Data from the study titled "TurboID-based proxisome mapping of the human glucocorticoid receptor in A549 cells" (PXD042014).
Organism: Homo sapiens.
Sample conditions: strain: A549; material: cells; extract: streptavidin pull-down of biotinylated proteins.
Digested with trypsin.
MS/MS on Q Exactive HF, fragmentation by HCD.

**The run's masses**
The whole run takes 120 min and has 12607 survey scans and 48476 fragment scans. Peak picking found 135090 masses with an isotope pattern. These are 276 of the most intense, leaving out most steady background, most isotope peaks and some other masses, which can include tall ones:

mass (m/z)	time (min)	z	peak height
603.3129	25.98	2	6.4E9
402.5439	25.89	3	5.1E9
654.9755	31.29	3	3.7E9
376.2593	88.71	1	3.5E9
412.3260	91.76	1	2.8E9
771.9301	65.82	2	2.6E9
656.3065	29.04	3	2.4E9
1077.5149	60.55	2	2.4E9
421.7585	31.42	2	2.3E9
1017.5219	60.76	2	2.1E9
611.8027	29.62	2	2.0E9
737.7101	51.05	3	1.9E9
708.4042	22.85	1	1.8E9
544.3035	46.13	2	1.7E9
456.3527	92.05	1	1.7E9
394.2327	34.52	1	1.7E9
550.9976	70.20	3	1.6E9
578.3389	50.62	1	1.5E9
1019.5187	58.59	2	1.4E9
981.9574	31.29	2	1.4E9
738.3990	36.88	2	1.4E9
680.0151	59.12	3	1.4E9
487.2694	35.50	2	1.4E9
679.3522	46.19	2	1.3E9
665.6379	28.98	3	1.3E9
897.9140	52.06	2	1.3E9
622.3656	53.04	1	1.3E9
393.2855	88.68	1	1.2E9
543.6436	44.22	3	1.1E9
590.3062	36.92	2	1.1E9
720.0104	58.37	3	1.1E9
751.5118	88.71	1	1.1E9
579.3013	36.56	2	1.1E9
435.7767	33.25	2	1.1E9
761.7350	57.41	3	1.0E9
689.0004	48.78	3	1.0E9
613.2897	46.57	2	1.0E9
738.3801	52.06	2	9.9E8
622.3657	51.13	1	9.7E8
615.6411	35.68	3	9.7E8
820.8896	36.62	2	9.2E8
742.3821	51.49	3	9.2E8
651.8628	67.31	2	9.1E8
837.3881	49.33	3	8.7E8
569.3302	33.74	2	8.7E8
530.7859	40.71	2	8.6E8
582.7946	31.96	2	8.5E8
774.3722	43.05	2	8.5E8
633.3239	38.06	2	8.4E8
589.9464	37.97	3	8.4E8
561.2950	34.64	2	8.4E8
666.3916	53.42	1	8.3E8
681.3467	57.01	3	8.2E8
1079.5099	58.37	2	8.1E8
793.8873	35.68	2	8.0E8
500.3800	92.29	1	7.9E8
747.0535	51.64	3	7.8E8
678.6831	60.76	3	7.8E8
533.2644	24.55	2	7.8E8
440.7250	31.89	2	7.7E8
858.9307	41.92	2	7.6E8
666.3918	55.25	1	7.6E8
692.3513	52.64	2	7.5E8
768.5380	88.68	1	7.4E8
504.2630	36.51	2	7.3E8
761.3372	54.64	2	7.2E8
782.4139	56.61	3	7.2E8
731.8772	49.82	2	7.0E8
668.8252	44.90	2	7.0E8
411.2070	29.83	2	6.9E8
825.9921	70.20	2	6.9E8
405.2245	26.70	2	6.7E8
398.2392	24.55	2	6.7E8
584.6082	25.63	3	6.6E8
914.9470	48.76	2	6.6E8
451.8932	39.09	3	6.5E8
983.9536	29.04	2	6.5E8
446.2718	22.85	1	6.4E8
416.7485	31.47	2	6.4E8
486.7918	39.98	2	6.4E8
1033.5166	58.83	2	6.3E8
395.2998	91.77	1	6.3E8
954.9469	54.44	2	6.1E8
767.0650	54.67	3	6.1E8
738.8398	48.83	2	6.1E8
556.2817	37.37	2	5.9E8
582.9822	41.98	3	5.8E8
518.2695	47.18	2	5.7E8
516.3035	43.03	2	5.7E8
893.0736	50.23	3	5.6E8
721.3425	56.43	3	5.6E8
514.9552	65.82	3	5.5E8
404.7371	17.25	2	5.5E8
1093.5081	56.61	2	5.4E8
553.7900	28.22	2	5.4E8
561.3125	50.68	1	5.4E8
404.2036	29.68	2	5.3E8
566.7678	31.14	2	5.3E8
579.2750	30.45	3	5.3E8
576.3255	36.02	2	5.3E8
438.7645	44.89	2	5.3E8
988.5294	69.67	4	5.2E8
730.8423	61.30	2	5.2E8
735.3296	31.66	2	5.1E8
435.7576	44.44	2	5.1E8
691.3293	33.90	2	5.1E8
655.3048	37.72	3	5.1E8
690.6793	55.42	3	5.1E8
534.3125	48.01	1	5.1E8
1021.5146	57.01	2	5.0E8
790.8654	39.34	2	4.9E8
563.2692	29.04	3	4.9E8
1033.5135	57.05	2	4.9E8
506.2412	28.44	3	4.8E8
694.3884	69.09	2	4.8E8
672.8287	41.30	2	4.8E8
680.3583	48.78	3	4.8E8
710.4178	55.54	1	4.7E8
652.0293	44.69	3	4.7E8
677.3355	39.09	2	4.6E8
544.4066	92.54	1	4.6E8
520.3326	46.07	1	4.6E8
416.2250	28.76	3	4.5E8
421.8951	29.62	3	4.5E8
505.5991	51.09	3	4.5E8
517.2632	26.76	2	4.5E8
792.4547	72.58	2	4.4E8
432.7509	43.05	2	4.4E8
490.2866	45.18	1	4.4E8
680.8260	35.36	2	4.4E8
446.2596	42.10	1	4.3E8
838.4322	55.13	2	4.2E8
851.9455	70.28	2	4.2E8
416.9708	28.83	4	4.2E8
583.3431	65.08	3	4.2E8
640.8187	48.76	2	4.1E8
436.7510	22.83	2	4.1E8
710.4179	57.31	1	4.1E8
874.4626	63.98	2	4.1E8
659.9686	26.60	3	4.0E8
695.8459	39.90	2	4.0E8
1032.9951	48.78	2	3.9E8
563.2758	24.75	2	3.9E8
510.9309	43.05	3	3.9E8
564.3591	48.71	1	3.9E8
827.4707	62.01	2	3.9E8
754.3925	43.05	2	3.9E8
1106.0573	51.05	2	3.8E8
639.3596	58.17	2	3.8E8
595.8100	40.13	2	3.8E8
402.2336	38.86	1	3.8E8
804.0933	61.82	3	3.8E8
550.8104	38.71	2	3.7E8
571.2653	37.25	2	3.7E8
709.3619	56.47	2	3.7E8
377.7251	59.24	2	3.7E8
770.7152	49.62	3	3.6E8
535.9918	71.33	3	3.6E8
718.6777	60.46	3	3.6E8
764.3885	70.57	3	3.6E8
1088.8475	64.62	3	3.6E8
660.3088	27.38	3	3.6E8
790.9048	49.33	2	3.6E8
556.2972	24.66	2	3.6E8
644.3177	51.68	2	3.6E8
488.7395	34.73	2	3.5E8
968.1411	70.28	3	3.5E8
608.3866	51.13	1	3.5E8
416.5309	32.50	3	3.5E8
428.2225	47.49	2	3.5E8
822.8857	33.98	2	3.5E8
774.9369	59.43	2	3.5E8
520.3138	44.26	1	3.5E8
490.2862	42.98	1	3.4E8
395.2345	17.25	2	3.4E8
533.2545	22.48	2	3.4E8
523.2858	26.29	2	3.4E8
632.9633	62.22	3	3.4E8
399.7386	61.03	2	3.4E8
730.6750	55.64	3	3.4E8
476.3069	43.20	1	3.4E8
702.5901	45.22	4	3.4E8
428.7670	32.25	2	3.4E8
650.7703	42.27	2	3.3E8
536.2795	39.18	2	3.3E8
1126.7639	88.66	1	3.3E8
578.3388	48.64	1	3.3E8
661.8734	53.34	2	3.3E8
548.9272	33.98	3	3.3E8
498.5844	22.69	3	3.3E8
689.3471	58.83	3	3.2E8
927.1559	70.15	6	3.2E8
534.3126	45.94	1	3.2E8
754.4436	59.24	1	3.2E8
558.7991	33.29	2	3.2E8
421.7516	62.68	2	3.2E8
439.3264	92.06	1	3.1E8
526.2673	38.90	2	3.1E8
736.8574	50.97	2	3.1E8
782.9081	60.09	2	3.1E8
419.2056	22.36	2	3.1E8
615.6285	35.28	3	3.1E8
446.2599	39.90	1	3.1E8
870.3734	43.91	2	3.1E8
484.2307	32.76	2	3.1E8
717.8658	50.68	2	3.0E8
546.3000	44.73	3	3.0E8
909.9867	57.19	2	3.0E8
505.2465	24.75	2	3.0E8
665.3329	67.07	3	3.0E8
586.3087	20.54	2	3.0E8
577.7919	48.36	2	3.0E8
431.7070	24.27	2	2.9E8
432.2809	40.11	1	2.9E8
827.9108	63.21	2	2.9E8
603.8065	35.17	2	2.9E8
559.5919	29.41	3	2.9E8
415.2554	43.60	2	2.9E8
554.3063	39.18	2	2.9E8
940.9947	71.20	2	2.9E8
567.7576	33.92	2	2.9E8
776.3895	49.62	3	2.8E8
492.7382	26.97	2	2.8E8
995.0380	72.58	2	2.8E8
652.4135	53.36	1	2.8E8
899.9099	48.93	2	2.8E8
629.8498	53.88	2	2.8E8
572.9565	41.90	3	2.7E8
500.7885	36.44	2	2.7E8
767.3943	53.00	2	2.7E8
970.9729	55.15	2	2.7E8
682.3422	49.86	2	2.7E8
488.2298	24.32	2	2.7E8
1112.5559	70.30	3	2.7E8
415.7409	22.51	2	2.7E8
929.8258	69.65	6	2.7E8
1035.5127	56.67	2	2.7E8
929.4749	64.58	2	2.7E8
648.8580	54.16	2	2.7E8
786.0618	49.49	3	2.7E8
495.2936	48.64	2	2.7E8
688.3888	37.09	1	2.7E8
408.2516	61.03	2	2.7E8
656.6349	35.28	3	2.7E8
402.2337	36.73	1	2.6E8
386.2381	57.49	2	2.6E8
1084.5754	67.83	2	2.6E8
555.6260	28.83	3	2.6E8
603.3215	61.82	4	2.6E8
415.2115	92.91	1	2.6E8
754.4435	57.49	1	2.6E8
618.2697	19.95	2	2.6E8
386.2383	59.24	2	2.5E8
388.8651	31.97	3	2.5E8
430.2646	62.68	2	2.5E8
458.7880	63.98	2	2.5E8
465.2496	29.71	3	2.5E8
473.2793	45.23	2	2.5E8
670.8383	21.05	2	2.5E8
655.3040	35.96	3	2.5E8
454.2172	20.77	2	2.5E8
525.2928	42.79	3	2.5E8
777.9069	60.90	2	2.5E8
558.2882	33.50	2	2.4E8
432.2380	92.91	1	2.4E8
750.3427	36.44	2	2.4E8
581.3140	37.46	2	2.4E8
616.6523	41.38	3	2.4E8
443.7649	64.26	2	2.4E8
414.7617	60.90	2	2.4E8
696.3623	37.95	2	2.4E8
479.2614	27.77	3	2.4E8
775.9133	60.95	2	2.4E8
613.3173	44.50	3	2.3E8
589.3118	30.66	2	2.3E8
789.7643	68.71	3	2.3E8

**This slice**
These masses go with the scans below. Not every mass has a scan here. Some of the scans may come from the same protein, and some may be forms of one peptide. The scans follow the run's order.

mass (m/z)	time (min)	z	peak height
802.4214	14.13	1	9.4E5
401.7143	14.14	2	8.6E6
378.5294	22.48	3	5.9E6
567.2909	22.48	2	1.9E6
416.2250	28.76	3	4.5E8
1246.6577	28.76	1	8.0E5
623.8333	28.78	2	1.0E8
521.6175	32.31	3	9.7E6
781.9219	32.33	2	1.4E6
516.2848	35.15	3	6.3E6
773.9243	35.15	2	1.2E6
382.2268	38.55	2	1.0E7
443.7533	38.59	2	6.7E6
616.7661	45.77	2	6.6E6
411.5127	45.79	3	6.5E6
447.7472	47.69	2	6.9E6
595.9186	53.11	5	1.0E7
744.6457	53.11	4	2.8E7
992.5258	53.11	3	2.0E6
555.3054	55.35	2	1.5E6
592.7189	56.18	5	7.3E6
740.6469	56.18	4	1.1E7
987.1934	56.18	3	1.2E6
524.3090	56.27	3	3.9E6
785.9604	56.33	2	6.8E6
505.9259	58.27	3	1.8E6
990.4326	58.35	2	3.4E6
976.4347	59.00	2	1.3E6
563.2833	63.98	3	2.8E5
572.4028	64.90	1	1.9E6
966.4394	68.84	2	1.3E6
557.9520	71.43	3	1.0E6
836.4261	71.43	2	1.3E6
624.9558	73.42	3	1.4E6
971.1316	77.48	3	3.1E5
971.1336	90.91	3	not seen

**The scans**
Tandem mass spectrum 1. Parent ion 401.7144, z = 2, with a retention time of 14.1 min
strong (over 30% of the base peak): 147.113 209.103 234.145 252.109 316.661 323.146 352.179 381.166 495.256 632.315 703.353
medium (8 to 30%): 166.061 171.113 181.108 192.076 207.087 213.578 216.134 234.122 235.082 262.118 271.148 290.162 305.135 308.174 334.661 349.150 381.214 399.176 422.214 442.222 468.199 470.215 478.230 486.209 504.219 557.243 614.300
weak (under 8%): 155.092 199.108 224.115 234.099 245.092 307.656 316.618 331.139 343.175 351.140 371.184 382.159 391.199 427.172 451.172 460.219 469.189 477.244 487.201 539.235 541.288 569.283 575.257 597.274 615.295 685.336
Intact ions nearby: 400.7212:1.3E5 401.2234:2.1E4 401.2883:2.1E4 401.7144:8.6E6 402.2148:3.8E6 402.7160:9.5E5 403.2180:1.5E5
Putative IDs:
1. VAHNFSK - 99%
Protein: Pyruvate carboxylase, mitochondrial (PC, P11498)
Interpreted peaks:
y(5)++ 316.66
internal HN 252.11
y(4)+ 495.26
internal AH 209.10
y(2)+ 234.15
y(5)+ 632.32
y(6)++ 352.18
y(1)+ 147.11
internal AHN 323.15
y(6)+ 703.35
internal NF 262.12
internal HNF 399.18
b(3)+ 308.17
y(3)+ 381.21
y(4)-NH3+ 478.23
b(4)+ 422.21
internal HNFS 486.21
internal AHNF 470.22
b(2)+ 171.11
y(2)-H2O+ 216.13
internal NF-CO 234.12
internal AH-CO 181.11
y(5)-H2O+ 614.30
internal NFS 349.15
b(3)-H2O+ 290.16
internal HN-CO 224.12
y(5)-H2O++ 307.66
b(5)+ 569.28
y(4)-H2O+ 477.24
a(5)+ 541.29
internal NFS-H2O 331.14
y(6)-H2O+ 685.34
y(6)-H2O++ 343.18

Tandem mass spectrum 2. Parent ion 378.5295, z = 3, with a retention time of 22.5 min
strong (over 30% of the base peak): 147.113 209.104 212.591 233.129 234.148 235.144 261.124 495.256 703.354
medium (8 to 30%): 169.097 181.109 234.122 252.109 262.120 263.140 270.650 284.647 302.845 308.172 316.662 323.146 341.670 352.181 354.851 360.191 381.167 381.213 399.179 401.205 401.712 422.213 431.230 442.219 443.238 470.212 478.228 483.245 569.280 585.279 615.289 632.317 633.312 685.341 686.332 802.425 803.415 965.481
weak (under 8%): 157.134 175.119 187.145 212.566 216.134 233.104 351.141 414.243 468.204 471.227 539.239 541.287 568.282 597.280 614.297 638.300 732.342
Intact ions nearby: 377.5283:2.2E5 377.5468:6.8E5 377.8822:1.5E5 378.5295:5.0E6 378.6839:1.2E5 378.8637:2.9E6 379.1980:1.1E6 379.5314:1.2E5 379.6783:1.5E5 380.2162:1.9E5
Compared with scan 1, this peptide measures about 331.15 Da heavier. Recurring here: that scan's y(1)+, y(2)+, y(3)+, y(4)+, y(5)+, y(5)++, y(6)+ and y(6)++.
Putative IDs:
1. APYVAHNFSK - 99%
Protein: Pyruvate carboxylase, mitochondrial (PC, P11498)
Interpreted peaks:
y(6)+ 703.35
y(4)+ 495.26
y(1)+ 147.11
y(2)+ 234.15
internal AHN 323.15
y(5)+ 632.32
y(7)+ 802.43
y(6)++ 352.18
internal PYV 360.19
y(5)++ 316.66
y(3)+ 381.21
y(7)++ 401.71
internal AHNF 470.21
b(2)+ 169.10
internal VAHN 422.21
internal VAH 308.17
y(4)-NH3+ 478.23
y(6)-NH3+ 686.33
y(5)-NH3+ 615.29
b(4)+ 431.23
y(9)+++ 354.85
internal HNF 399.18
y(8)++ 483.25
y(8)+ 965.48
y(6)-H2O+ 685.34
y(2)-H2O+ 216.13

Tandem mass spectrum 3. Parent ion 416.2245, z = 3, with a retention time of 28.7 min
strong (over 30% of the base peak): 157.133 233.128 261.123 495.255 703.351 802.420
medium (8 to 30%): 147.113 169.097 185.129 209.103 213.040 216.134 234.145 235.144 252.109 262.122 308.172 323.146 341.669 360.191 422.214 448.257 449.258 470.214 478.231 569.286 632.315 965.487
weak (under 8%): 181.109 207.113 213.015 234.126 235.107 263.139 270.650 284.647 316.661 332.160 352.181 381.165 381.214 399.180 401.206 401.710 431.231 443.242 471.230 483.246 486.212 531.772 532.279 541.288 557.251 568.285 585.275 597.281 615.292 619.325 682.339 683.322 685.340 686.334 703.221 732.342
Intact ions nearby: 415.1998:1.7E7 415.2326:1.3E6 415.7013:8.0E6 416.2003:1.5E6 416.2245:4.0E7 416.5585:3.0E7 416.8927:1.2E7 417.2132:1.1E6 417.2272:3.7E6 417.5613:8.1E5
Against scan 2, this peptide measures about 113.09 Da heavier. Shared peaks include that scan's y(5)+, y(5)++, y(6)+, y(6)++, y(7)+, y(7)++, y(8)+ and y(8)++.
Putative IDs:
1. IAPYVAHNFSK - 99%
Protein: Pyruvate carboxylase, mitochondrial (PC, P11498)
Interpreted peaks:
internal PY-CO 233.13
a(2)+ 157.13
y(6)+ 703.35
internal PY 261.12
y(7)+ 802.42
y(4)+ 495.26
y(5)+ 632.32
internal YV-CO 235.14
b(2)+ 185.13
y(8)+ 965.49
internal AH 209.10
internal AHN 323.15
internal HN 252.11
y(2)+ 234.15
internal VAHN 422.21
y(1)+ 147.11
internal PYV 360.19
internal AP 169.10
internal VAH 308.17
y(2)-H2O+ 216.13
internal AHNF 470.21
y(4)-NH3+ 478.23
y(5)++ 316.66
internal YV 263.14
y(6)++ 352.18
internal HNF 399.18
y(3)+ 381.21
internal APYV 431.23
internal PYVAH 568.29
y(7)++ 401.71
y(5)-NH3+ 615.29
y(8)++ 483.25
internal APY 332.16
internal FS-CO 207.11
y(6)-H2O+ 685.34
internal AH-CO 181.11
y(9)++ 531.77
internal FS 235.11
internal HNFS 486.21

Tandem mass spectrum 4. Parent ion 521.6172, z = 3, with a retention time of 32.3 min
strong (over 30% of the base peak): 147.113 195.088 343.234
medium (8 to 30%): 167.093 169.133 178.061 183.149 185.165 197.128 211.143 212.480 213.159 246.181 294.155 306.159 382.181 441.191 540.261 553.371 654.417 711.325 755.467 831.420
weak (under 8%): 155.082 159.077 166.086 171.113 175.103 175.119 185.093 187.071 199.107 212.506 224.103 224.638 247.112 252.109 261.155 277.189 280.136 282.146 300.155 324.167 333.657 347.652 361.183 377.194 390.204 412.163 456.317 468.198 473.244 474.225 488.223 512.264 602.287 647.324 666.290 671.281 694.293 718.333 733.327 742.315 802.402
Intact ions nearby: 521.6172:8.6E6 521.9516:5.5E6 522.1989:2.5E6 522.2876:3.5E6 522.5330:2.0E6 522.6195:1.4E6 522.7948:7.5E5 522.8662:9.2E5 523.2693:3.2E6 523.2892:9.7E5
Putative IDs:
1. GHVM[+15.9949]VNGPTTPIPVK - 99%
Protein: Pyruvate carboxylase, mitochondrial (PC, P11498)
Interpreted peaks:
y(3)+ 343.23
b(2)+ 195.09
y(1)+ 147.11
b(4)+ 441.19
y(5)+ 553.37
b(3)+ 294.16
internal PV-CO 169.13
internal PV 197.13
internal PI-CO 183.15
y(6)+ 654.42
b(5)+ 540.26
y(2)+ 246.18
b(7)+ 711.33
a(2)+ 167.09
internal PI 211.14
y(7)+ 755.47
y(5)++ 277.19
internal VM[+15.9949] 247.11
b(7)-NH3++ 347.65
y(4)+ 456.32
internal PTT 300.16
internal PTT-H2O 282.15
a(5)+ 512.26
b(7)-CH4SO+ 647.32
b(4)-CH4SO+ 377.19
b(7)-NH3+ 694.29
internal PT-CO 171.11
internal PT 199.11
internal GP 155.08

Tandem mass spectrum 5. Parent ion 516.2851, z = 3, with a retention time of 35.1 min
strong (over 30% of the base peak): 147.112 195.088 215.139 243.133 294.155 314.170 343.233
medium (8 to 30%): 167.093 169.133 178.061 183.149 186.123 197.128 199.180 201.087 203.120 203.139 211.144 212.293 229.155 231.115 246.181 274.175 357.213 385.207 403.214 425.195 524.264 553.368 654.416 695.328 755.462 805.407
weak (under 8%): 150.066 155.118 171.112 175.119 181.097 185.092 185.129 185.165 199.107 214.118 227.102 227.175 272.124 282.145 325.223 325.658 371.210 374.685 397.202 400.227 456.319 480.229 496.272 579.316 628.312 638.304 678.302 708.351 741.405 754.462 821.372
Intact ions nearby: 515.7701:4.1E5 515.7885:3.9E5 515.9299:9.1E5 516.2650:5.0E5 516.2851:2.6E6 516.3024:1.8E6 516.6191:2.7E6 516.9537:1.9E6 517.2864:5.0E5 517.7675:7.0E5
Compared with scan 4, this peptide measures about 16.00 Da lighter. The peaks in common include scan 4's b(3)+, y(1)+, y(2)+, y(3)+, y(4)+, y(5)+, y(6)+ and y(7)+. Moved by the same mass: scan 4's b(4)+ to 425.20, b(5)+ to 524.26, b(7)+ to 695.33.
Putative IDs:
1. GHVMVNGPTTPIPVK - 99%
Protein: Pyruvate carboxylase, mitochondrial (PC, P11498)
Interpreted peaks:
y(3)+ 343.23
b(2)+ 195.09
b(3)+ 294.16
y(1)+ 147.11
b(4)+ 425.20
internal PV-CO 169.13
y(5)+ 553.37
internal PV 197.13
b(5)+ 524.26
internal PI-CO 183.15
b(7)+ 695.33
a(2)+ 167.09
y(7)+ 755.46
internal VN-CO 186.12
internal PI 211.14
y(2)+ 246.18
y(6)+ 654.42
y(2)-NH3+ 229.16
internal VM-CO 203.12
internal VM 231.12
internal PT-H2O 181.10
internal PT 199.11
b(7)-NH3+ 678.30
internal PT-CO 171.11
a(4)+ 397.20
a(5)+ 496.27
y(3)-H2O+ 325.22
y(4)+ 456.32
b(6)+ 638.30
internal VN 214.12

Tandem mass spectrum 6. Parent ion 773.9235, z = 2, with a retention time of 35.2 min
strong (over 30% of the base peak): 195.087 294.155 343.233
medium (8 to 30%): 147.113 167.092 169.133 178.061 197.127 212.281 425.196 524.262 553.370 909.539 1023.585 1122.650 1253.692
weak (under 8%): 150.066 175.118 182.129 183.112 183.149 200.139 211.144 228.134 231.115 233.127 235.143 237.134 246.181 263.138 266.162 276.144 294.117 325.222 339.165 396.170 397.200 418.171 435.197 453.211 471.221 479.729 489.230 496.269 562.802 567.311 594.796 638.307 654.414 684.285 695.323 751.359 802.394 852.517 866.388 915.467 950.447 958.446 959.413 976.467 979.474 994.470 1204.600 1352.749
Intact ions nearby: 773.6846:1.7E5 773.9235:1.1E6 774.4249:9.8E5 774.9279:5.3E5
Same neutral mass as scan 5, in a different charge state and at about the same time. Recurring here: that scan's b(5)+, b(6)+, b(7)+, y(1)+, y(2)+, y(3)+, y(5)+ and y(6)+.
Putative IDs:
1. GHVMVNGPTTPIPVK - 99%
Protein: Pyruvate carboxylase, mitochondrial (PC, P11498)
Interpreted peaks:
b(2)+ 195.09
b(3)+ 294.16
y(3)+ 343.23
b(4)+ 425.20
y(1)+ 147.11
y(12)+ 1253.69
y(5)+ 553.37
y(10)+ 1023.59
a(2)+ 167.09
internal PV-CO 169.13
y(9)+ 909.54
b(5)+ 524.26
internal PV 197.13
y(11)+ 1122.65
y(13)+ 1352.75
y(2)+ 246.18
b(3)-H2O+ 276.14
y(8)+ 852.52
a(4)+ 397.20
a(5)+ 496.27
b(7)+ 695.32
b(10)+ 994.47
b(6)+ 638.31
internal PI-CO 183.15
y(6)+ 654.41
a(3)+ 266.16
b(10)-H2O+ 976.47
b(10)-NH3++ 489.23
y(3)-H2O+ 325.22
internal VM 231.12
internal PI 211.14
b(7)-H2O++ 339.17
internal HV 237.13

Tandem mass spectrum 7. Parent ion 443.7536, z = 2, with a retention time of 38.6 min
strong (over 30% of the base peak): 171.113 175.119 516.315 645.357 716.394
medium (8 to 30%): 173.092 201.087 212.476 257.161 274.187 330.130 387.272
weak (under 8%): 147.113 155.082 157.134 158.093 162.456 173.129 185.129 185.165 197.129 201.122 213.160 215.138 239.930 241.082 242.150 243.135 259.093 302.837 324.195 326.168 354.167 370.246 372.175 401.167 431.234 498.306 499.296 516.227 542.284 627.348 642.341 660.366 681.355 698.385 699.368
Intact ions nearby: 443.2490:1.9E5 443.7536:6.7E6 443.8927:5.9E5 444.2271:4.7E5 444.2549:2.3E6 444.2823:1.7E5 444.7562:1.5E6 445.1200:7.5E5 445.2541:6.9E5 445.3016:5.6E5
Putative IDs:
1. GLAEELVR - 99%
Protein: Pyruvate carboxylase, mitochondrial (PC, P11498)
Interpreted peaks:
y(6)+ 716.39
y(4)+ 516.32
b(2)+ 171.11
y(5)+ 645.36
y(1)+ 175.12
y(3)+ 387.27
internal AE 201.09
internal AE-CO 173.09
internal AEE 330.13
y(2)-NH3+ 257.16
y(2)+ 274.19
y(5)-H2O+ 627.35
b(3)+ 242.15
y(1)-NH3+ 158.09
internal LA-CO 157.13
internal EE 259.09
y(4)-H2O+ 498.31
y(3)-NH3+ 370.25
internal LA 185.13
y(6)-NH3+ 699.37
internal EEL 372.18
internal EL 243.14
internal EL-CO 215.14
internal LV 213.16
internal EEL-H2O 354.17
internal LV-CO 185.17
y(6)-H2O+ 698.39
internal EE-H2O 241.08

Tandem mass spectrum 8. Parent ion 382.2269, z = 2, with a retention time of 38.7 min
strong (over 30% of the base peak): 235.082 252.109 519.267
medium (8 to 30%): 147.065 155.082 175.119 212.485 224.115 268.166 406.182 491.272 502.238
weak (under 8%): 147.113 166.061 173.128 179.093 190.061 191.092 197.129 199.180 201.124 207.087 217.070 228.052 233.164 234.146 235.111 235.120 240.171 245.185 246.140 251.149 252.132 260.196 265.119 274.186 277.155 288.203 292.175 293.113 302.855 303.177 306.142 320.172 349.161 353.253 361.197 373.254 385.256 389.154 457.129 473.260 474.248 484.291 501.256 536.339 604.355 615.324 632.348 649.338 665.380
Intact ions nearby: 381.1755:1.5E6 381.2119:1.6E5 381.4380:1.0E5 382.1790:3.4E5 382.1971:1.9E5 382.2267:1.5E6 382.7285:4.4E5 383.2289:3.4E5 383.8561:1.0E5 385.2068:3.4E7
Putative IDs:
1. NHPGLLL - 90%
Protein: Pyruvate carboxylase, mitochondrial (PC, P11498)
Interpreted peaks:
b(2)+ 252.11
b(5)+ 519.27
b(2)-NH3+ 235.08
b(4)+ 406.18
a(5)+ 491.27
internal PGL 268.17
b(5)-NH3+ 502.24
internal PG 155.08
a(2)+ 224.12
b(4)-NH3+ 389.15
b(6)+ 632.35
a(6)+ 604.36
y(2)+ 245.19
b(3)+ 349.16
internal HP 235.12
b(6)-NH3+ 615.32
b(5)-H2O+ 501.26

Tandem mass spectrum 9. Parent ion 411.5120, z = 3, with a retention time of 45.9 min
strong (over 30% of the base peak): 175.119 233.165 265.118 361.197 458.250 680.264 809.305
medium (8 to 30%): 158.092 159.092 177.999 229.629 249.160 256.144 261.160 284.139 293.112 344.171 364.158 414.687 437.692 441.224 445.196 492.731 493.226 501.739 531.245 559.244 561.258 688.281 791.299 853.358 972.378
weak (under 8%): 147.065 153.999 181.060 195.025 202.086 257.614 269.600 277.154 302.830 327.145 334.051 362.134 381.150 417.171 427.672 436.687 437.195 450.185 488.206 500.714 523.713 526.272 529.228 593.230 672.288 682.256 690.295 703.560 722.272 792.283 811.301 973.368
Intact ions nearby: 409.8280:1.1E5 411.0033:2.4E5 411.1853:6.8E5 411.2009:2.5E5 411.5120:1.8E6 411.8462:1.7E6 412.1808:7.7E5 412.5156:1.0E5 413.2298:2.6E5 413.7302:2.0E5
Putative IDs:
1. FLYEC[+119.0041]PWR - 90%
Protein: Pyruvate carboxylase, mitochondrial (PC, P11498)
Interpreted peaks:
y(3)+ 458.25
a(2)+ 233.17
y(1)+ 175.12
y(4)+ 680.26
internal YE-CO 265.12
y(5)+ 809.31
y(2)+ 361.20
internal LY-CO 249.16
b(2)+ 261.16
internal YE 293.11
y(3)-NH3+ 441.22
y(3)++ 229.63
y(5)-H2O+ 791.30
y(6)+ 972.38
internal PW 284.14
y(1)-NH3+ 158.09
y(2)-NH3+ 344.17
internal PW-CO 256.14
imm(W) 159.09
internal LY 277.15
y(5)-NH3+ 792.28

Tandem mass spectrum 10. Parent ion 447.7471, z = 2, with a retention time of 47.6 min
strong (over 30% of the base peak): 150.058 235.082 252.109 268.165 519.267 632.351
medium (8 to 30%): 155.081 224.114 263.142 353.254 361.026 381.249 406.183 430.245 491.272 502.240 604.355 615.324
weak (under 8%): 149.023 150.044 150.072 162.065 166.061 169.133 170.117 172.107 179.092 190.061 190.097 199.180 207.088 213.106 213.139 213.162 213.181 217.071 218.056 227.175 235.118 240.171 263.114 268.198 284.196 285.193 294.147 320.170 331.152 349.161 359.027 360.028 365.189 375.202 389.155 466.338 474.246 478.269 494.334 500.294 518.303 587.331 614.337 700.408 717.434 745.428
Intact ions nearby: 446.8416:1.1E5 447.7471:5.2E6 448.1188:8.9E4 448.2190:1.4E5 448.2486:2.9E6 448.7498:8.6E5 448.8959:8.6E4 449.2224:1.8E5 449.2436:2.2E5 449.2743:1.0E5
Relative to scan 8, this peptide measures about 131.04 Da heavier. The peaks in common include that scan's b(2)+, b(3)+, b(4)+, b(5)+ and b(6)+.
Putative IDs:
1. NHPGLLLM - 99%
Protein: Pyruvate carboxylase, mitochondrial (PC, P11498)
Interpreted peaks:
b(2)+ 252.11
y(1)+ 150.06
b(5)+ 519.27
b(6)+ 632.35
b(2)-NH3+ 235.08
internal PGL 268.17
a(6)+ 604.36
internal PGLL 381.25
a(5)+ 491.27
y(2)+ 263.14
b(4)+ 406.18
b(5)-NH3+ 502.24
internal PG 155.08
b(6)-NH3+ 615.32
a(2)+ 224.11
internal LL-CO 199.18
b(4)-NH3+ 389.16
b(7)+ 745.43
b(3)+ 349.16
internal PGLLL 494.33
internal LL 227.18
b(6)-H2O+ 614.34
internal HP 235.12
b(3)-H2O+ 331.15
internal GLL 284.20

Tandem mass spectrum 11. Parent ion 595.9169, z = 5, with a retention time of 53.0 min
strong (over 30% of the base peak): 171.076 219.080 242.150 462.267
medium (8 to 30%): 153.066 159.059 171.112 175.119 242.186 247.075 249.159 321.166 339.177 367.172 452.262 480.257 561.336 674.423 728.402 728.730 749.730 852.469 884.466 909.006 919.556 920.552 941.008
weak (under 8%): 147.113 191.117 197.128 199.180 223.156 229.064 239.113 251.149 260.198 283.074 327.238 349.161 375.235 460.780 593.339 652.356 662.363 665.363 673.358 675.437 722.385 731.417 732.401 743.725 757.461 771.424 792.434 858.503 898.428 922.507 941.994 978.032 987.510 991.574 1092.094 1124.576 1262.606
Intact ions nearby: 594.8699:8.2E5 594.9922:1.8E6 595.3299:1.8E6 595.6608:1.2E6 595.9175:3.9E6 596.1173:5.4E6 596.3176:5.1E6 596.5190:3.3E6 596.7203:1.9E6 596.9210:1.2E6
Putative IDs:
1. AGTHILCIKDM[+15.9949]AGLLKPTACTM[+15.9949]LVSSLR - 90%
Protein: Pyruvate carboxylase, mitochondrial (PC, P11498)
Interpreted peaks:
y(4)+ 462.27
internal AGL 242.15
y(5)+ 561.34
y(6)+ 674.42
b(4)+ 367.17
b(5)+ 480.26
y(1)+ 175.12
a(5)+ 452.26
a(4)+ 339.18
b(6)+ 593.34
b(4)-H2O+ 349.16
y(7)-CH4SO+ 757.46
y(8)-CH4SO+ 858.50
y(3)+ 375.24
y(8)+ 922.51

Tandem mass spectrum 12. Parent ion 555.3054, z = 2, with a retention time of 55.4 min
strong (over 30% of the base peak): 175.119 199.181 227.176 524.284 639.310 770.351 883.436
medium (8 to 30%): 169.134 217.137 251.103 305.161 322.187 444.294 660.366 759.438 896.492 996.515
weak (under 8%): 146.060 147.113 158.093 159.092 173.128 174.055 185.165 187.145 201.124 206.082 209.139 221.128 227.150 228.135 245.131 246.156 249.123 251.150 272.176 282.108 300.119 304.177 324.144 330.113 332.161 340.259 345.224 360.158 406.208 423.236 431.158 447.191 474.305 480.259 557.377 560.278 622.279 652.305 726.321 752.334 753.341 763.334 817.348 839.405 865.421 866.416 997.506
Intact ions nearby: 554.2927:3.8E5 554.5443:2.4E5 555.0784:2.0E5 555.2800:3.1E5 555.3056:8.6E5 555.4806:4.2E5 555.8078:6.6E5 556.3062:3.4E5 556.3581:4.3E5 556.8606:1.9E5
Putative IDs:
1. LLLMDTTFR - 99%
Protein: Pyruvate carboxylase, mitochondrial (PC, P11498)
Interpreted peaks:
a(2)+ 199.18
y(7)+ 883.44
y(6)+ 770.35
y(4)+ 524.28
b(2)+ 227.18
y(5)+ 639.31
y(1)+ 175.12
y(8)+ 996.52
internal LM-CO 217.14
y(2)+ 322.19
y(2)-NH3+ 305.16
y(1)-NH3+ 158.09
y(3)-NH3+ 406.21
y(5)-NH3+ 622.28
b(3)+ 340.26
y(3)+ 423.24
internal TF 249.12
y(2)-H2O+ 304.18
internal LM 245.13
y(7)-NH3+ 866.42
y(7)-H2O+ 865.42
internal LMD 360.16
internal TF-CO 221.13
y(6)-H2O+ 752.33

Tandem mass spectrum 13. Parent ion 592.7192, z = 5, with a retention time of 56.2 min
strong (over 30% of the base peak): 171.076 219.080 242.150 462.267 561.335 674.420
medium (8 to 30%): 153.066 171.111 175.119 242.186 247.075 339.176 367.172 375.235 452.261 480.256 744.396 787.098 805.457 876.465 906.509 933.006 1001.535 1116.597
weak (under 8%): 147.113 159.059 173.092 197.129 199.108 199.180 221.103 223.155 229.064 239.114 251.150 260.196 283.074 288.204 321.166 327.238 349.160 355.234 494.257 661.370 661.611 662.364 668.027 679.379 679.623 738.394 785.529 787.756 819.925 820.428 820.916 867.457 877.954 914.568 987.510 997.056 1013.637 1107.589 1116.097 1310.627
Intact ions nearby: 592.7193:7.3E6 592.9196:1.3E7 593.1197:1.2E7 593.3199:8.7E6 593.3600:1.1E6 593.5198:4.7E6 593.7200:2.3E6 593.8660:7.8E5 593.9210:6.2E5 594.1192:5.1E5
Relative to scan 11, this peptide measures about 15.99 Da lighter. The peaks in common include scan 11's b(4)+, b(5)+, y(1)+, y(3)+, y(4)+, y(5)+ and y(6)+. Moved by the same mass: scan 11's y(8)+ to 906.51.
Putative IDs:
1. AGTHILCIKDM[+15.9949]AGLLKPTACTMLVSSLR - 90%
Protein: Pyruvate carboxylase, mitochondrial (PC, P11498)
Interpreted peaks:
y(4)+ 462.27
y(5)+ 561.34
internal AGL 242.15
y(6)+ 674.42
b(4)+ 367.17
y(7)+ 805.46
b(5)+ 480.26
y(1)+ 175.12
a(5)+ 452.26
y(8)+ 906.51
a(4)+ 339.18
y(3)+ 375.24
b(13)-NH3+ 1310.63
b(4)-H2O+ 349.16
internal AGLL 355.23
y(2)+ 288.20

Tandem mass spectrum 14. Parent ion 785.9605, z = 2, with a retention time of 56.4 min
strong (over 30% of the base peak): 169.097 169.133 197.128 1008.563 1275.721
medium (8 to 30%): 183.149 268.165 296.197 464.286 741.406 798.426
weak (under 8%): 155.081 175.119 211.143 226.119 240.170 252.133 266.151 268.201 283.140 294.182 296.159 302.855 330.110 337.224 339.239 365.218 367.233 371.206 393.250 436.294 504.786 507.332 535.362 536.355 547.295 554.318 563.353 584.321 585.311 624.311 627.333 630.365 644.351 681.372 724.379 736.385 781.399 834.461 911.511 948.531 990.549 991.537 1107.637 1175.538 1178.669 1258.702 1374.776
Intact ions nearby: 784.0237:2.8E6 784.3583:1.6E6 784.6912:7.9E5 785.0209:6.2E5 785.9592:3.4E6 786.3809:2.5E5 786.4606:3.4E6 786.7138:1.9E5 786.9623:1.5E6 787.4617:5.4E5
Putative IDs:
1. PVVPAVPIGPPPAGFR - 99%
Protein: Pyruvate carboxylase, mitochondrial (PC, P11498)
Interpreted peaks:
y(10)+ 1008.56
b(2)+ 197.13
y(13)+ 1275.72
a(2)+ 169.13
internal PA 169.10
internal VPA 268.17
y(8)+ 798.43
b(3)+ 296.20
y(7)+ 741.41
b(5)+ 464.29
internal PI-CO 183.15
y(10)-NH3+ 991.54
internal PAVP 365.22
y(11)+ 1107.64
y(10)++ 504.79
y(9)+ 911.51
y(8)-NH3+ 781.40
b(6)+ 563.35
y(12)+ 1178.67
y(1)+ 175.12
y(6)+ 644.35
y(7)-NH3+ 724.38
a(6)+ 535.36
b(4)+ 393.25
a(5)+ 436.29
internal VVPA 367.23
internal PI 211.14
a(3)+ 268.20
internal GP 155.08
y(5)+ 547.30
internal PAG 226.12
internal GPP 252.13
y(11)++ 554.32
internal PPA 266.15
y(13)-NH3+ 1258.70

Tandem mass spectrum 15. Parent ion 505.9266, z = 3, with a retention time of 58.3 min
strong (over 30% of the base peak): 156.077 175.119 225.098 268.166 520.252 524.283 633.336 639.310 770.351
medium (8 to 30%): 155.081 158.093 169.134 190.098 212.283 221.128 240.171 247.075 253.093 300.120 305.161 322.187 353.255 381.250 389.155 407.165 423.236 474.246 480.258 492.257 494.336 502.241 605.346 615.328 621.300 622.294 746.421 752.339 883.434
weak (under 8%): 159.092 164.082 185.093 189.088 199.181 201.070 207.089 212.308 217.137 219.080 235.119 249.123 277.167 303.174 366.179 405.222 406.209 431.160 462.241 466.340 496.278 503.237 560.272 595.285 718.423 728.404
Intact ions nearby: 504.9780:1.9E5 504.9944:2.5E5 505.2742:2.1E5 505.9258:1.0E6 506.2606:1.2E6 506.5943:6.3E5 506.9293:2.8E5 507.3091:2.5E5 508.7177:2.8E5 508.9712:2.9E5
Against scan 12, the neutral mass is about 406.16 Da heavier. The peaks in common include scan 12's y(1)+, y(2)+, y(3)+, y(4)+, y(5)+, y(6)+ and y(7)+. Shifted by that mass: that scan's b(2)+ to 633.34 (b(6)+ here), b(3)+ to 746.42 (b(7)+ here).
Putative IDs:
1. N[+0.9840]HPGLLLMDTTFR - 99%
Protein: Pyruvate carboxylase, mitochondrial (PC, P11498)
Interpreted peaks:
y(5)+ 639.31
y(4)+ 524.28
b(6)+ 633.34
y(6)+ 770.35
b(5)+ 520.25
a(2)+ 225.10
internal PGL 268.17
y(1)+ 175.12
internal PGLL 381.25
b(7)+ 746.42
y(3)+ 423.24
y(5)-H2O+ 621.30
b(2)+ 253.09
y(2)-NH3+ 305.16
internal PG 155.08
b(5)-H2O+ 502.24
y(2)+ 322.19
a(5)+ 492.26
b(6)-H2O+ 615.33
y(7)+ 883.43
y(1)-NH3+ 158.09
y(6)-H2O+ 752.34
internal MD 247.08
internal PGLLL 494.34
b(4)-H2O+ 389.16
b(4)+ 407.17
internal TF-CO 221.13
y(3)-NH3+ 406.21
b(7)-H2O+ 728.40
internal MD-CO 219.08
a(7)+ 718.42
internal TF 249.12
internal HP 235.12
y(3)-H2O+ 405.22

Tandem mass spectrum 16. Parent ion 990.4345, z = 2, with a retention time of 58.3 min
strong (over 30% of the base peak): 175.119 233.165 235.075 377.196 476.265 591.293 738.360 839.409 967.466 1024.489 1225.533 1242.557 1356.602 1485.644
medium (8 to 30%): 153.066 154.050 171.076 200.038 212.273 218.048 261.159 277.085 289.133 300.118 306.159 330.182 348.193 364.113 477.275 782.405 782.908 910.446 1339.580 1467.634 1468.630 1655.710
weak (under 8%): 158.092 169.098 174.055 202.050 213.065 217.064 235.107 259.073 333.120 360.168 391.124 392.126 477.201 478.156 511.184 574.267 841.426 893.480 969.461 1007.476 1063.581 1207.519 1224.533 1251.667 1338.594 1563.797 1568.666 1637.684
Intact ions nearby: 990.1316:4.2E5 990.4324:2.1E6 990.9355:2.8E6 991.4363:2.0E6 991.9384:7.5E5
Putative IDs:
1. LFSM[+15.9949]ENW[+31.9898]GGATFDVAMR - 90%
Protein: Pyruvate carboxylase, mitochondrial (PC, P11498)
Interpreted peaks:
y(10)+ 1024.49
y(4)+ 476.27
y(3)+ 377.20
y(7)+ 839.41
y(1)+ 175.12
y(12)+ 1356.60
a(2)+ 233.17
y(9)+ 967.47
y(11)-NH3+ 1225.53
y(13)+ 1485.64
y(6)+ 738.36
y(5)+ 591.29
internal SM[+15.9949] 235.08
y(11)+ 1242.56
y(8)+ 910.45
b(2)+ 261.16
y(2)+ 306.16
b(3)-H2O+ 330.18
y(15)-CH4SO+ 1655.71
b(3)+ 348.19
y(13)-NH3+ 1468.63
y(13)-H2O+ 1467.63
internal M[+15.9949]E 277.09
y(12)-NH3+ 1339.58
y(2)-NH3+ 289.13
y(3)-NH3+ 360.17
internal FSM[+15.9949]E 511.18
internal SM[+15.9949]-H2O 217.06
internal FS 235.11
internal M[+15.9949]E-H2O 259.07
y(1)-NH3+ 158.09
y(12)-H2O+ 1338.59
internal NW[+31.9898] 333.12
y(5)-NH3+ 574.27

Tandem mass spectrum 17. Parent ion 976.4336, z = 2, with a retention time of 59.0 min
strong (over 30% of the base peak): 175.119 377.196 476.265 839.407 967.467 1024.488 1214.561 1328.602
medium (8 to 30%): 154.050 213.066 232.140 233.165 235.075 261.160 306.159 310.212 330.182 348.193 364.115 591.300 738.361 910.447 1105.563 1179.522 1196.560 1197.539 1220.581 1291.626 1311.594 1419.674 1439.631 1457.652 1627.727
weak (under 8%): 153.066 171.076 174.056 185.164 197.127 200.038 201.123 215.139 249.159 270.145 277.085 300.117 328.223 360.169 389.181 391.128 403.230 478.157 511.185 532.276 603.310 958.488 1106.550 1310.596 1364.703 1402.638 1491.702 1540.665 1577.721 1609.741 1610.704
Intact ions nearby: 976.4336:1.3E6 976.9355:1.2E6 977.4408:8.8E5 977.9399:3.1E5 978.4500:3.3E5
Relative to scan 16, this peptide measures about 28.00 Da lighter. Recurring here: that scan's y(2)+, y(3)+, y(4)+, y(6)+, y(7)+, y(8)+, y(9)+ and y(10)+. Shifted by that mass: that scan's y(11)+ to 1214.56, y(12)+ to 1328.60, y(13)+ to 1457.65.
Putative IDs:
1. LFSM[+15.9949]ENW[+3.9949]GGATFDVAMR - 90%
Protein: Pyruvate carboxylase, mitochondrial (PC, P11498)
Interpreted peaks:
y(10)+ 1024.49
y(4)+ 476.27
y(9)+ 967.47
y(11)+ 1214.56
y(1)+ 175.12
y(12)+ 1328.60
y(7)+ 839.41
y(3)+ 377.20
y(11)-NH3+ 1197.54
internal SM[+15.9949] 235.08
a(2)+ 233.17
y(6)+ 738.36
y(13)+ 1457.65
y(8)+ 910.45
b(2)+ 261.16
internal SM[+15.9949]E 364.12
y(11)-H2O+ 1196.56
y(2)+ 306.16
b(3)+ 348.19
b(3)-H2O+ 330.18
y(13)-H2O+ 1439.63
internal M[+15.9949]E 277.09
internal SM[+15.9949]EN 478.16
y(12)-H2O+ 1310.60
internal FSM[+15.9949]E 511.19
y(3)-NH3+ 360.17
internal M[+15.9949]EN 391.13

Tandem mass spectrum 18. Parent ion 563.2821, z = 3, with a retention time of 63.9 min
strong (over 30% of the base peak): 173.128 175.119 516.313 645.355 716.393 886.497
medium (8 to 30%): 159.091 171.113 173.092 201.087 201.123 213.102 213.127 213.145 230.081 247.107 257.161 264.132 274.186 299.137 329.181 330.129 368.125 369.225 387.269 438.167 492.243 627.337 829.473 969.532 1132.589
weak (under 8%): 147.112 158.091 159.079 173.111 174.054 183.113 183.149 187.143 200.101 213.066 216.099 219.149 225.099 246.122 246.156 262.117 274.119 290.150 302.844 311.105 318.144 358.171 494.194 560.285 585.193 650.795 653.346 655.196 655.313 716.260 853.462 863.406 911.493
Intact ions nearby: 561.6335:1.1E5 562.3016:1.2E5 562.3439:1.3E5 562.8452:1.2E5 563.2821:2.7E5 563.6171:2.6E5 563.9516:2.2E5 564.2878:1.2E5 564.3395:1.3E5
Relative to scan 7, this peptide measures about 801.33 Da heavier. Shared peaks include that scan's y(1)+, y(2)+, y(3)+, y(4)+, y(5)+ and y(6)+.
Putative IDs:
1. SLQYYM[+15.9949]GLAEELVR - 99%
Protein: Pyruvate carboxylase, mitochondrial (PC, P11498)
Interpreted peaks:
y(6)+ 716.39
a(2)+ 173.13
y(1)+ 175.12
y(5)+ 645.36
y(4)+ 516.31
y(8)+ 886.50
b(2)+ 201.12
y(3)+ 387.27
b(3)+ 329.18
internal AE 201.09
y(2)+ 274.19
internal AEE 330.13
y(9)-CH4SO+ 969.53
internal GL 171.11
y(2)-NH3+ 257.16
internal AE-CO 173.09
b(4)+ 492.24
y(7)+ 829.47
internal YM[+15.9949]G 368.13
b(5)+ 655.31
y(1)-NH3+ 158.09
internal YM[+15.9949] 311.11
b(2)-H2O+ 183.11

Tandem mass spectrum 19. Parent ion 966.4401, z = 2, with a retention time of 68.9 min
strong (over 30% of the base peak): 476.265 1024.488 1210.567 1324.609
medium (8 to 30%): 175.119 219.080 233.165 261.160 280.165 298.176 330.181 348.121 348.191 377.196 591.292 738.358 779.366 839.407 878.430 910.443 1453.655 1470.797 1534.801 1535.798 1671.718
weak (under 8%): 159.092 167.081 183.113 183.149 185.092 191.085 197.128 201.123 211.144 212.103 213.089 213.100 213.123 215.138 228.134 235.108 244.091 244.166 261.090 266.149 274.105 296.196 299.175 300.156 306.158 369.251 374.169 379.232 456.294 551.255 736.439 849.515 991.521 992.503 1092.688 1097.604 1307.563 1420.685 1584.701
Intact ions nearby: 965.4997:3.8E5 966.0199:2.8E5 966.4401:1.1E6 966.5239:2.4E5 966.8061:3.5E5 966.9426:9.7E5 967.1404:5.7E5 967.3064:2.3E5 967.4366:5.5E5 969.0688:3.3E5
Against scan 17, this peptide measures about 19.99 Da lighter. The peaks in common include that scan's y(1)+, y(2)+, y(3)+, y(4)+, y(6)+, y(7)+, y(8)+ and y(10)+.
Putative IDs:
1. LFSMENWGGATFDVAMR - 99%
Protein: Pyruvate carboxylase, mitochondrial (PC, P11498)
Interpreted peaks:
y(10)+ 1024.49
y(4)+ 476.27
y(11)+ 1210.57
y(12)+ 1324.61
y(1)+ 175.12
a(2)+ 233.17
b(3)+ 348.19
b(2)+ 261.16
y(13)+ 1453.66
b(3)-H2O+ 330.18
y(7)+ 839.41
y(3)+ 377.20
y(8)+ 910.44
y(15)+ 1671.72
internal SM 219.08
y(5)+ 591.29
internal SME 348.12
y(6)+ 738.36
internal SM-CO 191.09
y(14)+ 1584.70
internal EN 244.09
internal FS 235.11
imm(W) 159.09
internal ME 261.09
y(2)+ 306.16

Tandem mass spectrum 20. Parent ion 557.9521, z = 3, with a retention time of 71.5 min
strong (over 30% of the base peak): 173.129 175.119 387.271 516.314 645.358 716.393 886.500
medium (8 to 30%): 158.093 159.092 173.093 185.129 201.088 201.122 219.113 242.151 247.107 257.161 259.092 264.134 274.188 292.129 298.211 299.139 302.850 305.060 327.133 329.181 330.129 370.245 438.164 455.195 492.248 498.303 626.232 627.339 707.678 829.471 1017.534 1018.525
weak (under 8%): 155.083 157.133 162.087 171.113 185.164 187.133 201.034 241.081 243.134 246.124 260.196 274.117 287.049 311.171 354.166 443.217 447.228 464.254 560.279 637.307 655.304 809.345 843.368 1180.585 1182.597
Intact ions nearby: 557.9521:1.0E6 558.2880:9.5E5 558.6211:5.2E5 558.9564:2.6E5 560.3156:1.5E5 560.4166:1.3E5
Compared with scan 18, the neutral mass is about 15.99 Da lighter. Recurring here: that scan's y(1)+, y(2)+, y(3)+, y(4)+, y(5)+, y(6)+, y(7)+ and y(8)+.
Putative IDs:
1. SLQYYMGLAEELVR - 99%
Protein: Pyruvate carboxylase, mitochondrial (PC, P11498)
Interpreted peaks:
y(6)+ 716.39
y(5)+ 645.36
a(2)+ 173.13
y(4)+ 516.31
y(1)+ 175.12
y(8)+ 886.50
y(3)+ 387.27
internal AE 201.09
b(2)+ 201.12
b(3)+ 329.18
y(9)+ 1017.53
y(2)+ 274.19
internal AE-CO 173.09
y(2)-NH3+ 257.16
internal EE 259.09
internal QY-CO 264.13
internal YY-CO 299.14
internal AEE 330.13
internal LQ 242.15
y(5)-H2O+ 627.34
internal QY 292.13
internal LA 185.13
y(4)-H2O+ 498.30
internal QYY 455.20
b(4)+ 492.25
y(1)-NH3+ 158.09
internal YY 327.13
y(7)+ 829.47
y(3)-NH3+ 370.25
b(5)+ 655.30
y(10)+ 1180.59
b(5)-H2O+ 637.31
internal GL 171.11
internal LAEE 443.22
b(3)-H2O+ 311.17
internal EE-H2O 241.08
b(7)+ 843.37
internal EL 243.13
internal LA-CO 157.13

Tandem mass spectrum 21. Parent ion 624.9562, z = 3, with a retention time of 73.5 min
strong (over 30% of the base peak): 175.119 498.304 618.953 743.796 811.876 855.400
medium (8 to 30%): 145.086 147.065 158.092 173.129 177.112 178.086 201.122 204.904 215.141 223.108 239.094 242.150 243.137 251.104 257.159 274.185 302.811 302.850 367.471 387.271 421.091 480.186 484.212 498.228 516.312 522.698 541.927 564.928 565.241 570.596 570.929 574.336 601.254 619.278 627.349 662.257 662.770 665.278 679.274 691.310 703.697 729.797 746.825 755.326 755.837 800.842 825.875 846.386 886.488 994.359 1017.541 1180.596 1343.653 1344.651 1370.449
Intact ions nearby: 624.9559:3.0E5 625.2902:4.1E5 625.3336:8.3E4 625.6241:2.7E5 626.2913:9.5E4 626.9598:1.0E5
Putative IDs: no confident match

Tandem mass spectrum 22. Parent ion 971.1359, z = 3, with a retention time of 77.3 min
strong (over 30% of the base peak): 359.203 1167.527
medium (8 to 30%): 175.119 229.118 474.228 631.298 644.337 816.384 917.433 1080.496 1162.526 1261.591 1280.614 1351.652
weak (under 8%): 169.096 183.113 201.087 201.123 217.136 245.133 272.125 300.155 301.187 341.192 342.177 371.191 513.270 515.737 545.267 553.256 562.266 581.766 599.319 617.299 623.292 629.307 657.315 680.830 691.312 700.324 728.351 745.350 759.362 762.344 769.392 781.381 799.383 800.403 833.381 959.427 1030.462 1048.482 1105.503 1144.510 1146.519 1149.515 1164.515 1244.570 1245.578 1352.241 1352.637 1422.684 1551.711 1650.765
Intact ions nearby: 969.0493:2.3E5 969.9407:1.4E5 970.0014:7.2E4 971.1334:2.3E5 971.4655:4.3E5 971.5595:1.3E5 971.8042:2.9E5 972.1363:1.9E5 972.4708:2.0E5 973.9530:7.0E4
Putative IDs:
1. MLLGM[+15.9949]EAAGSAGGVVEAAISYTGDVADPSR - 85%
2. M[+15.9949]LLGMEAAGSAGGVVEAAISYTGDVADPSR - 10%
The doubt is over which residue is modified.
Protein: Pyruvate carboxylase, mitochondrial (PC, P11498)
Interpreted peaks (top candidate):
y(3)+ 359.20
y(11)+ 1167.53
y(10)+ 1080.50
y(9)+ 917.43
y(8)+ 816.38
y(6)+ 644.34
y(12)+ 1280.61
b(13)+ 1162.53
internal VE 229.12
b(14)+ 1261.59
y(1)+ 175.12
y(4)+ 474.23
y(13)+ 1351.65
y(5)+ 545.27
internal VEA 300.16
b(2)+ 245.13
y(14)+ 1422.68
y(3)-NH3+ 342.18
y(7)+ 759.36
y(15)+ 1551.71
b(8)+ 833.38
y(3)-H2O+ 341.19
y(11)-H2O+ 1149.52
a(2)+ 217.14
internal IS 201.12
b(7)+ 762.34
internal EAA 272.13
internal EA 201.09
b(11)-H2O+ 1030.46
b(13)-H2O+ 1144.51
b(10)-H2O+ 959.43
b(5)+ 562.27
b(8)-CH4SO+ 769.39
internal VEAA 371.19
b(6)+ 691.31
internal IS-H2O 183.11
b(11)+ 1048.48
b(12)+ 1105.50

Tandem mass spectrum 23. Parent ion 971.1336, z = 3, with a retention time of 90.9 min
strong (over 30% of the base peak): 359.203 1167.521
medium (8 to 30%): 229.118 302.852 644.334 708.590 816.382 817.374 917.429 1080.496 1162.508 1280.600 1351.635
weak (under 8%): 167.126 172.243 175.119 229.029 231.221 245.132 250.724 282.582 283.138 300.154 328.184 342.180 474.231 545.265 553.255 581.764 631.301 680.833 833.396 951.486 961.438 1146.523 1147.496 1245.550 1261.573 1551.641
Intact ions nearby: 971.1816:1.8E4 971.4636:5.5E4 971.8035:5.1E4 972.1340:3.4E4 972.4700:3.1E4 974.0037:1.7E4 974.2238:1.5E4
The same precursor as scan 22, but 14 min later. Recurring here: that scan's y(5)+, y(6)+, y(8)+, y(9)+, y(10)+, y(11)+, y(12)+ and y(13)+.
Putative IDs:
1. MLLGM[+15.9949]EAAGSAGGVVEAAISYTGDVADPSR - 90%
2. M[+15.9949]LLGMEAAGSAGGVVEAAISYTGDVADPSR - 10%
The doubt is over which residue is modified.
Protein: Pyruvate carboxylase, mitochondrial (PC, P11498)
Interpreted peaks (top candidate):
y(3)+ 359.20
y(11)+ 1167.52
y(8)+ 816.38
y(9)+ 917.43
y(10)+ 1080.50
y(6)+ 644.33
internal VE 229.12
y(16)-NH3++ 817.37
b(13)+ 1162.51
y(13)+ 1351.64
y(12)+ 1280.60
y(1)+ 175.12
internal VEA 300.15
y(4)+ 474.23
y(5)+ 545.27
b(14)+ 1261.57
y(3)-NH3+ 342.18
b(8)+ 833.40
b(2)+ 245.13
internal VVE 328.18

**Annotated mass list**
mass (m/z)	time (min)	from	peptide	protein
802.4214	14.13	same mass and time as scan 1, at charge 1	VAHNFSK	PC
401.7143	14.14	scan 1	VAHNFSK	PC
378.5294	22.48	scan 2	APYVAHNFSK	PC
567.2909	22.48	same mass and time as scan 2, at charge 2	APYVAHNFSK	PC
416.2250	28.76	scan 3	IAPYVAHNFSK	PC
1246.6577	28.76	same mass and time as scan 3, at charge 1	IAPYVAHNFSK	PC
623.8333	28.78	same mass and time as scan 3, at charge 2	IAPYVAHNFSK	PC
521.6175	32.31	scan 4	GHVM[+15.9949]VNGPTTPIPVK	PC
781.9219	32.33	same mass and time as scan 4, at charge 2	GHVM[+15.9949]VNGPTTPIPVK	PC
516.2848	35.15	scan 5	GHVMVNGPTTPIPVK	PC
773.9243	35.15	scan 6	GHVMVNGPTTPIPVK	PC
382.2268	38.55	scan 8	NHPGLLL	PC
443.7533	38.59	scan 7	GLAEELVR	PC
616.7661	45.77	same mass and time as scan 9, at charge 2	FLYEC[+119.0041]PWR	PC
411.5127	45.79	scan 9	FLYEC[+119.0041]PWR	PC
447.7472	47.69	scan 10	NHPGLLLM	PC
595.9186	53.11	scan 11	AGTHILCIKDM[+15.9949]AGLLKPTACTM[+15.9949]LVSSLR	PC
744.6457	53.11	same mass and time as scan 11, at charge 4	AGTHILCIKDM[+15.9949]AGLLKPTACTM[+15.9949]LVSSLR	PC
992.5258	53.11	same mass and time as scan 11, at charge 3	AGTHILCIKDM[+15.9949]AGLLKPTACTM[+15.9949]LVSSLR	PC
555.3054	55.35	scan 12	LLLMDTTFR	PC
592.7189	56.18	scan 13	AGTHILCIKDM[+15.9949]AGLLKPTACTMLVSSLR	PC
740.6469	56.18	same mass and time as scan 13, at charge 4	AGTHILCIKDM[+15.9949]AGLLKPTACTMLVSSLR	PC
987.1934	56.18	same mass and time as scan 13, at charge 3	AGTHILCIKDM[+15.9949]AGLLKPTACTMLVSSLR	PC
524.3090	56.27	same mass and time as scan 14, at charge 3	PVVPAVPIGPPPAGFR	PC
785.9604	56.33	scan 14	PVVPAVPIGPPPAGFR	PC
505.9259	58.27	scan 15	N[+0.9840]HPGLLLMDTTFR	PC
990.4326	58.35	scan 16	LFSM[+15.9949]ENW[+31.9898]GGATFDVAMR	PC
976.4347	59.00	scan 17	LFSM[+15.9949]ENW[+3.9949]GGATFDVAMR	PC
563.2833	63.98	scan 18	SLQYYM[+15.9949]GLAEELVR	PC
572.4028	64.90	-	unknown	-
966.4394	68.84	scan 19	LFSMENWGGATFDVAMR	PC
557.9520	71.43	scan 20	SLQYYMGLAEELVR	PC
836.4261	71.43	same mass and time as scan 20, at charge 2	SLQYYMGLAEELVR	PC
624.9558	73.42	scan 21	unknown	-
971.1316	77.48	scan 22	MLLGM[+15.9949]EAAGSAGGVVEAAISYTGDVADPSR (site uncertain)	PC
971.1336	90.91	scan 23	MLLGM[+15.9949]EAAGSAGGVVEAAISYTGDVADPSR (site uncertain)	PC

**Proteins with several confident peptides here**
- Scans 1, 2, 3, 4, 5, 6, 7, 8, 9, 10, 11, 12, 13, 14, 15, 16, 17, 18, 19, 20, 22 and 23: 15 peptides of Pyruvate carboxylase, mitochondrial (PC, P11498). These scans cover residues 505-519, 527-542, 559-571, 590-625, 686-715 and 719-760 of its 1178 residues.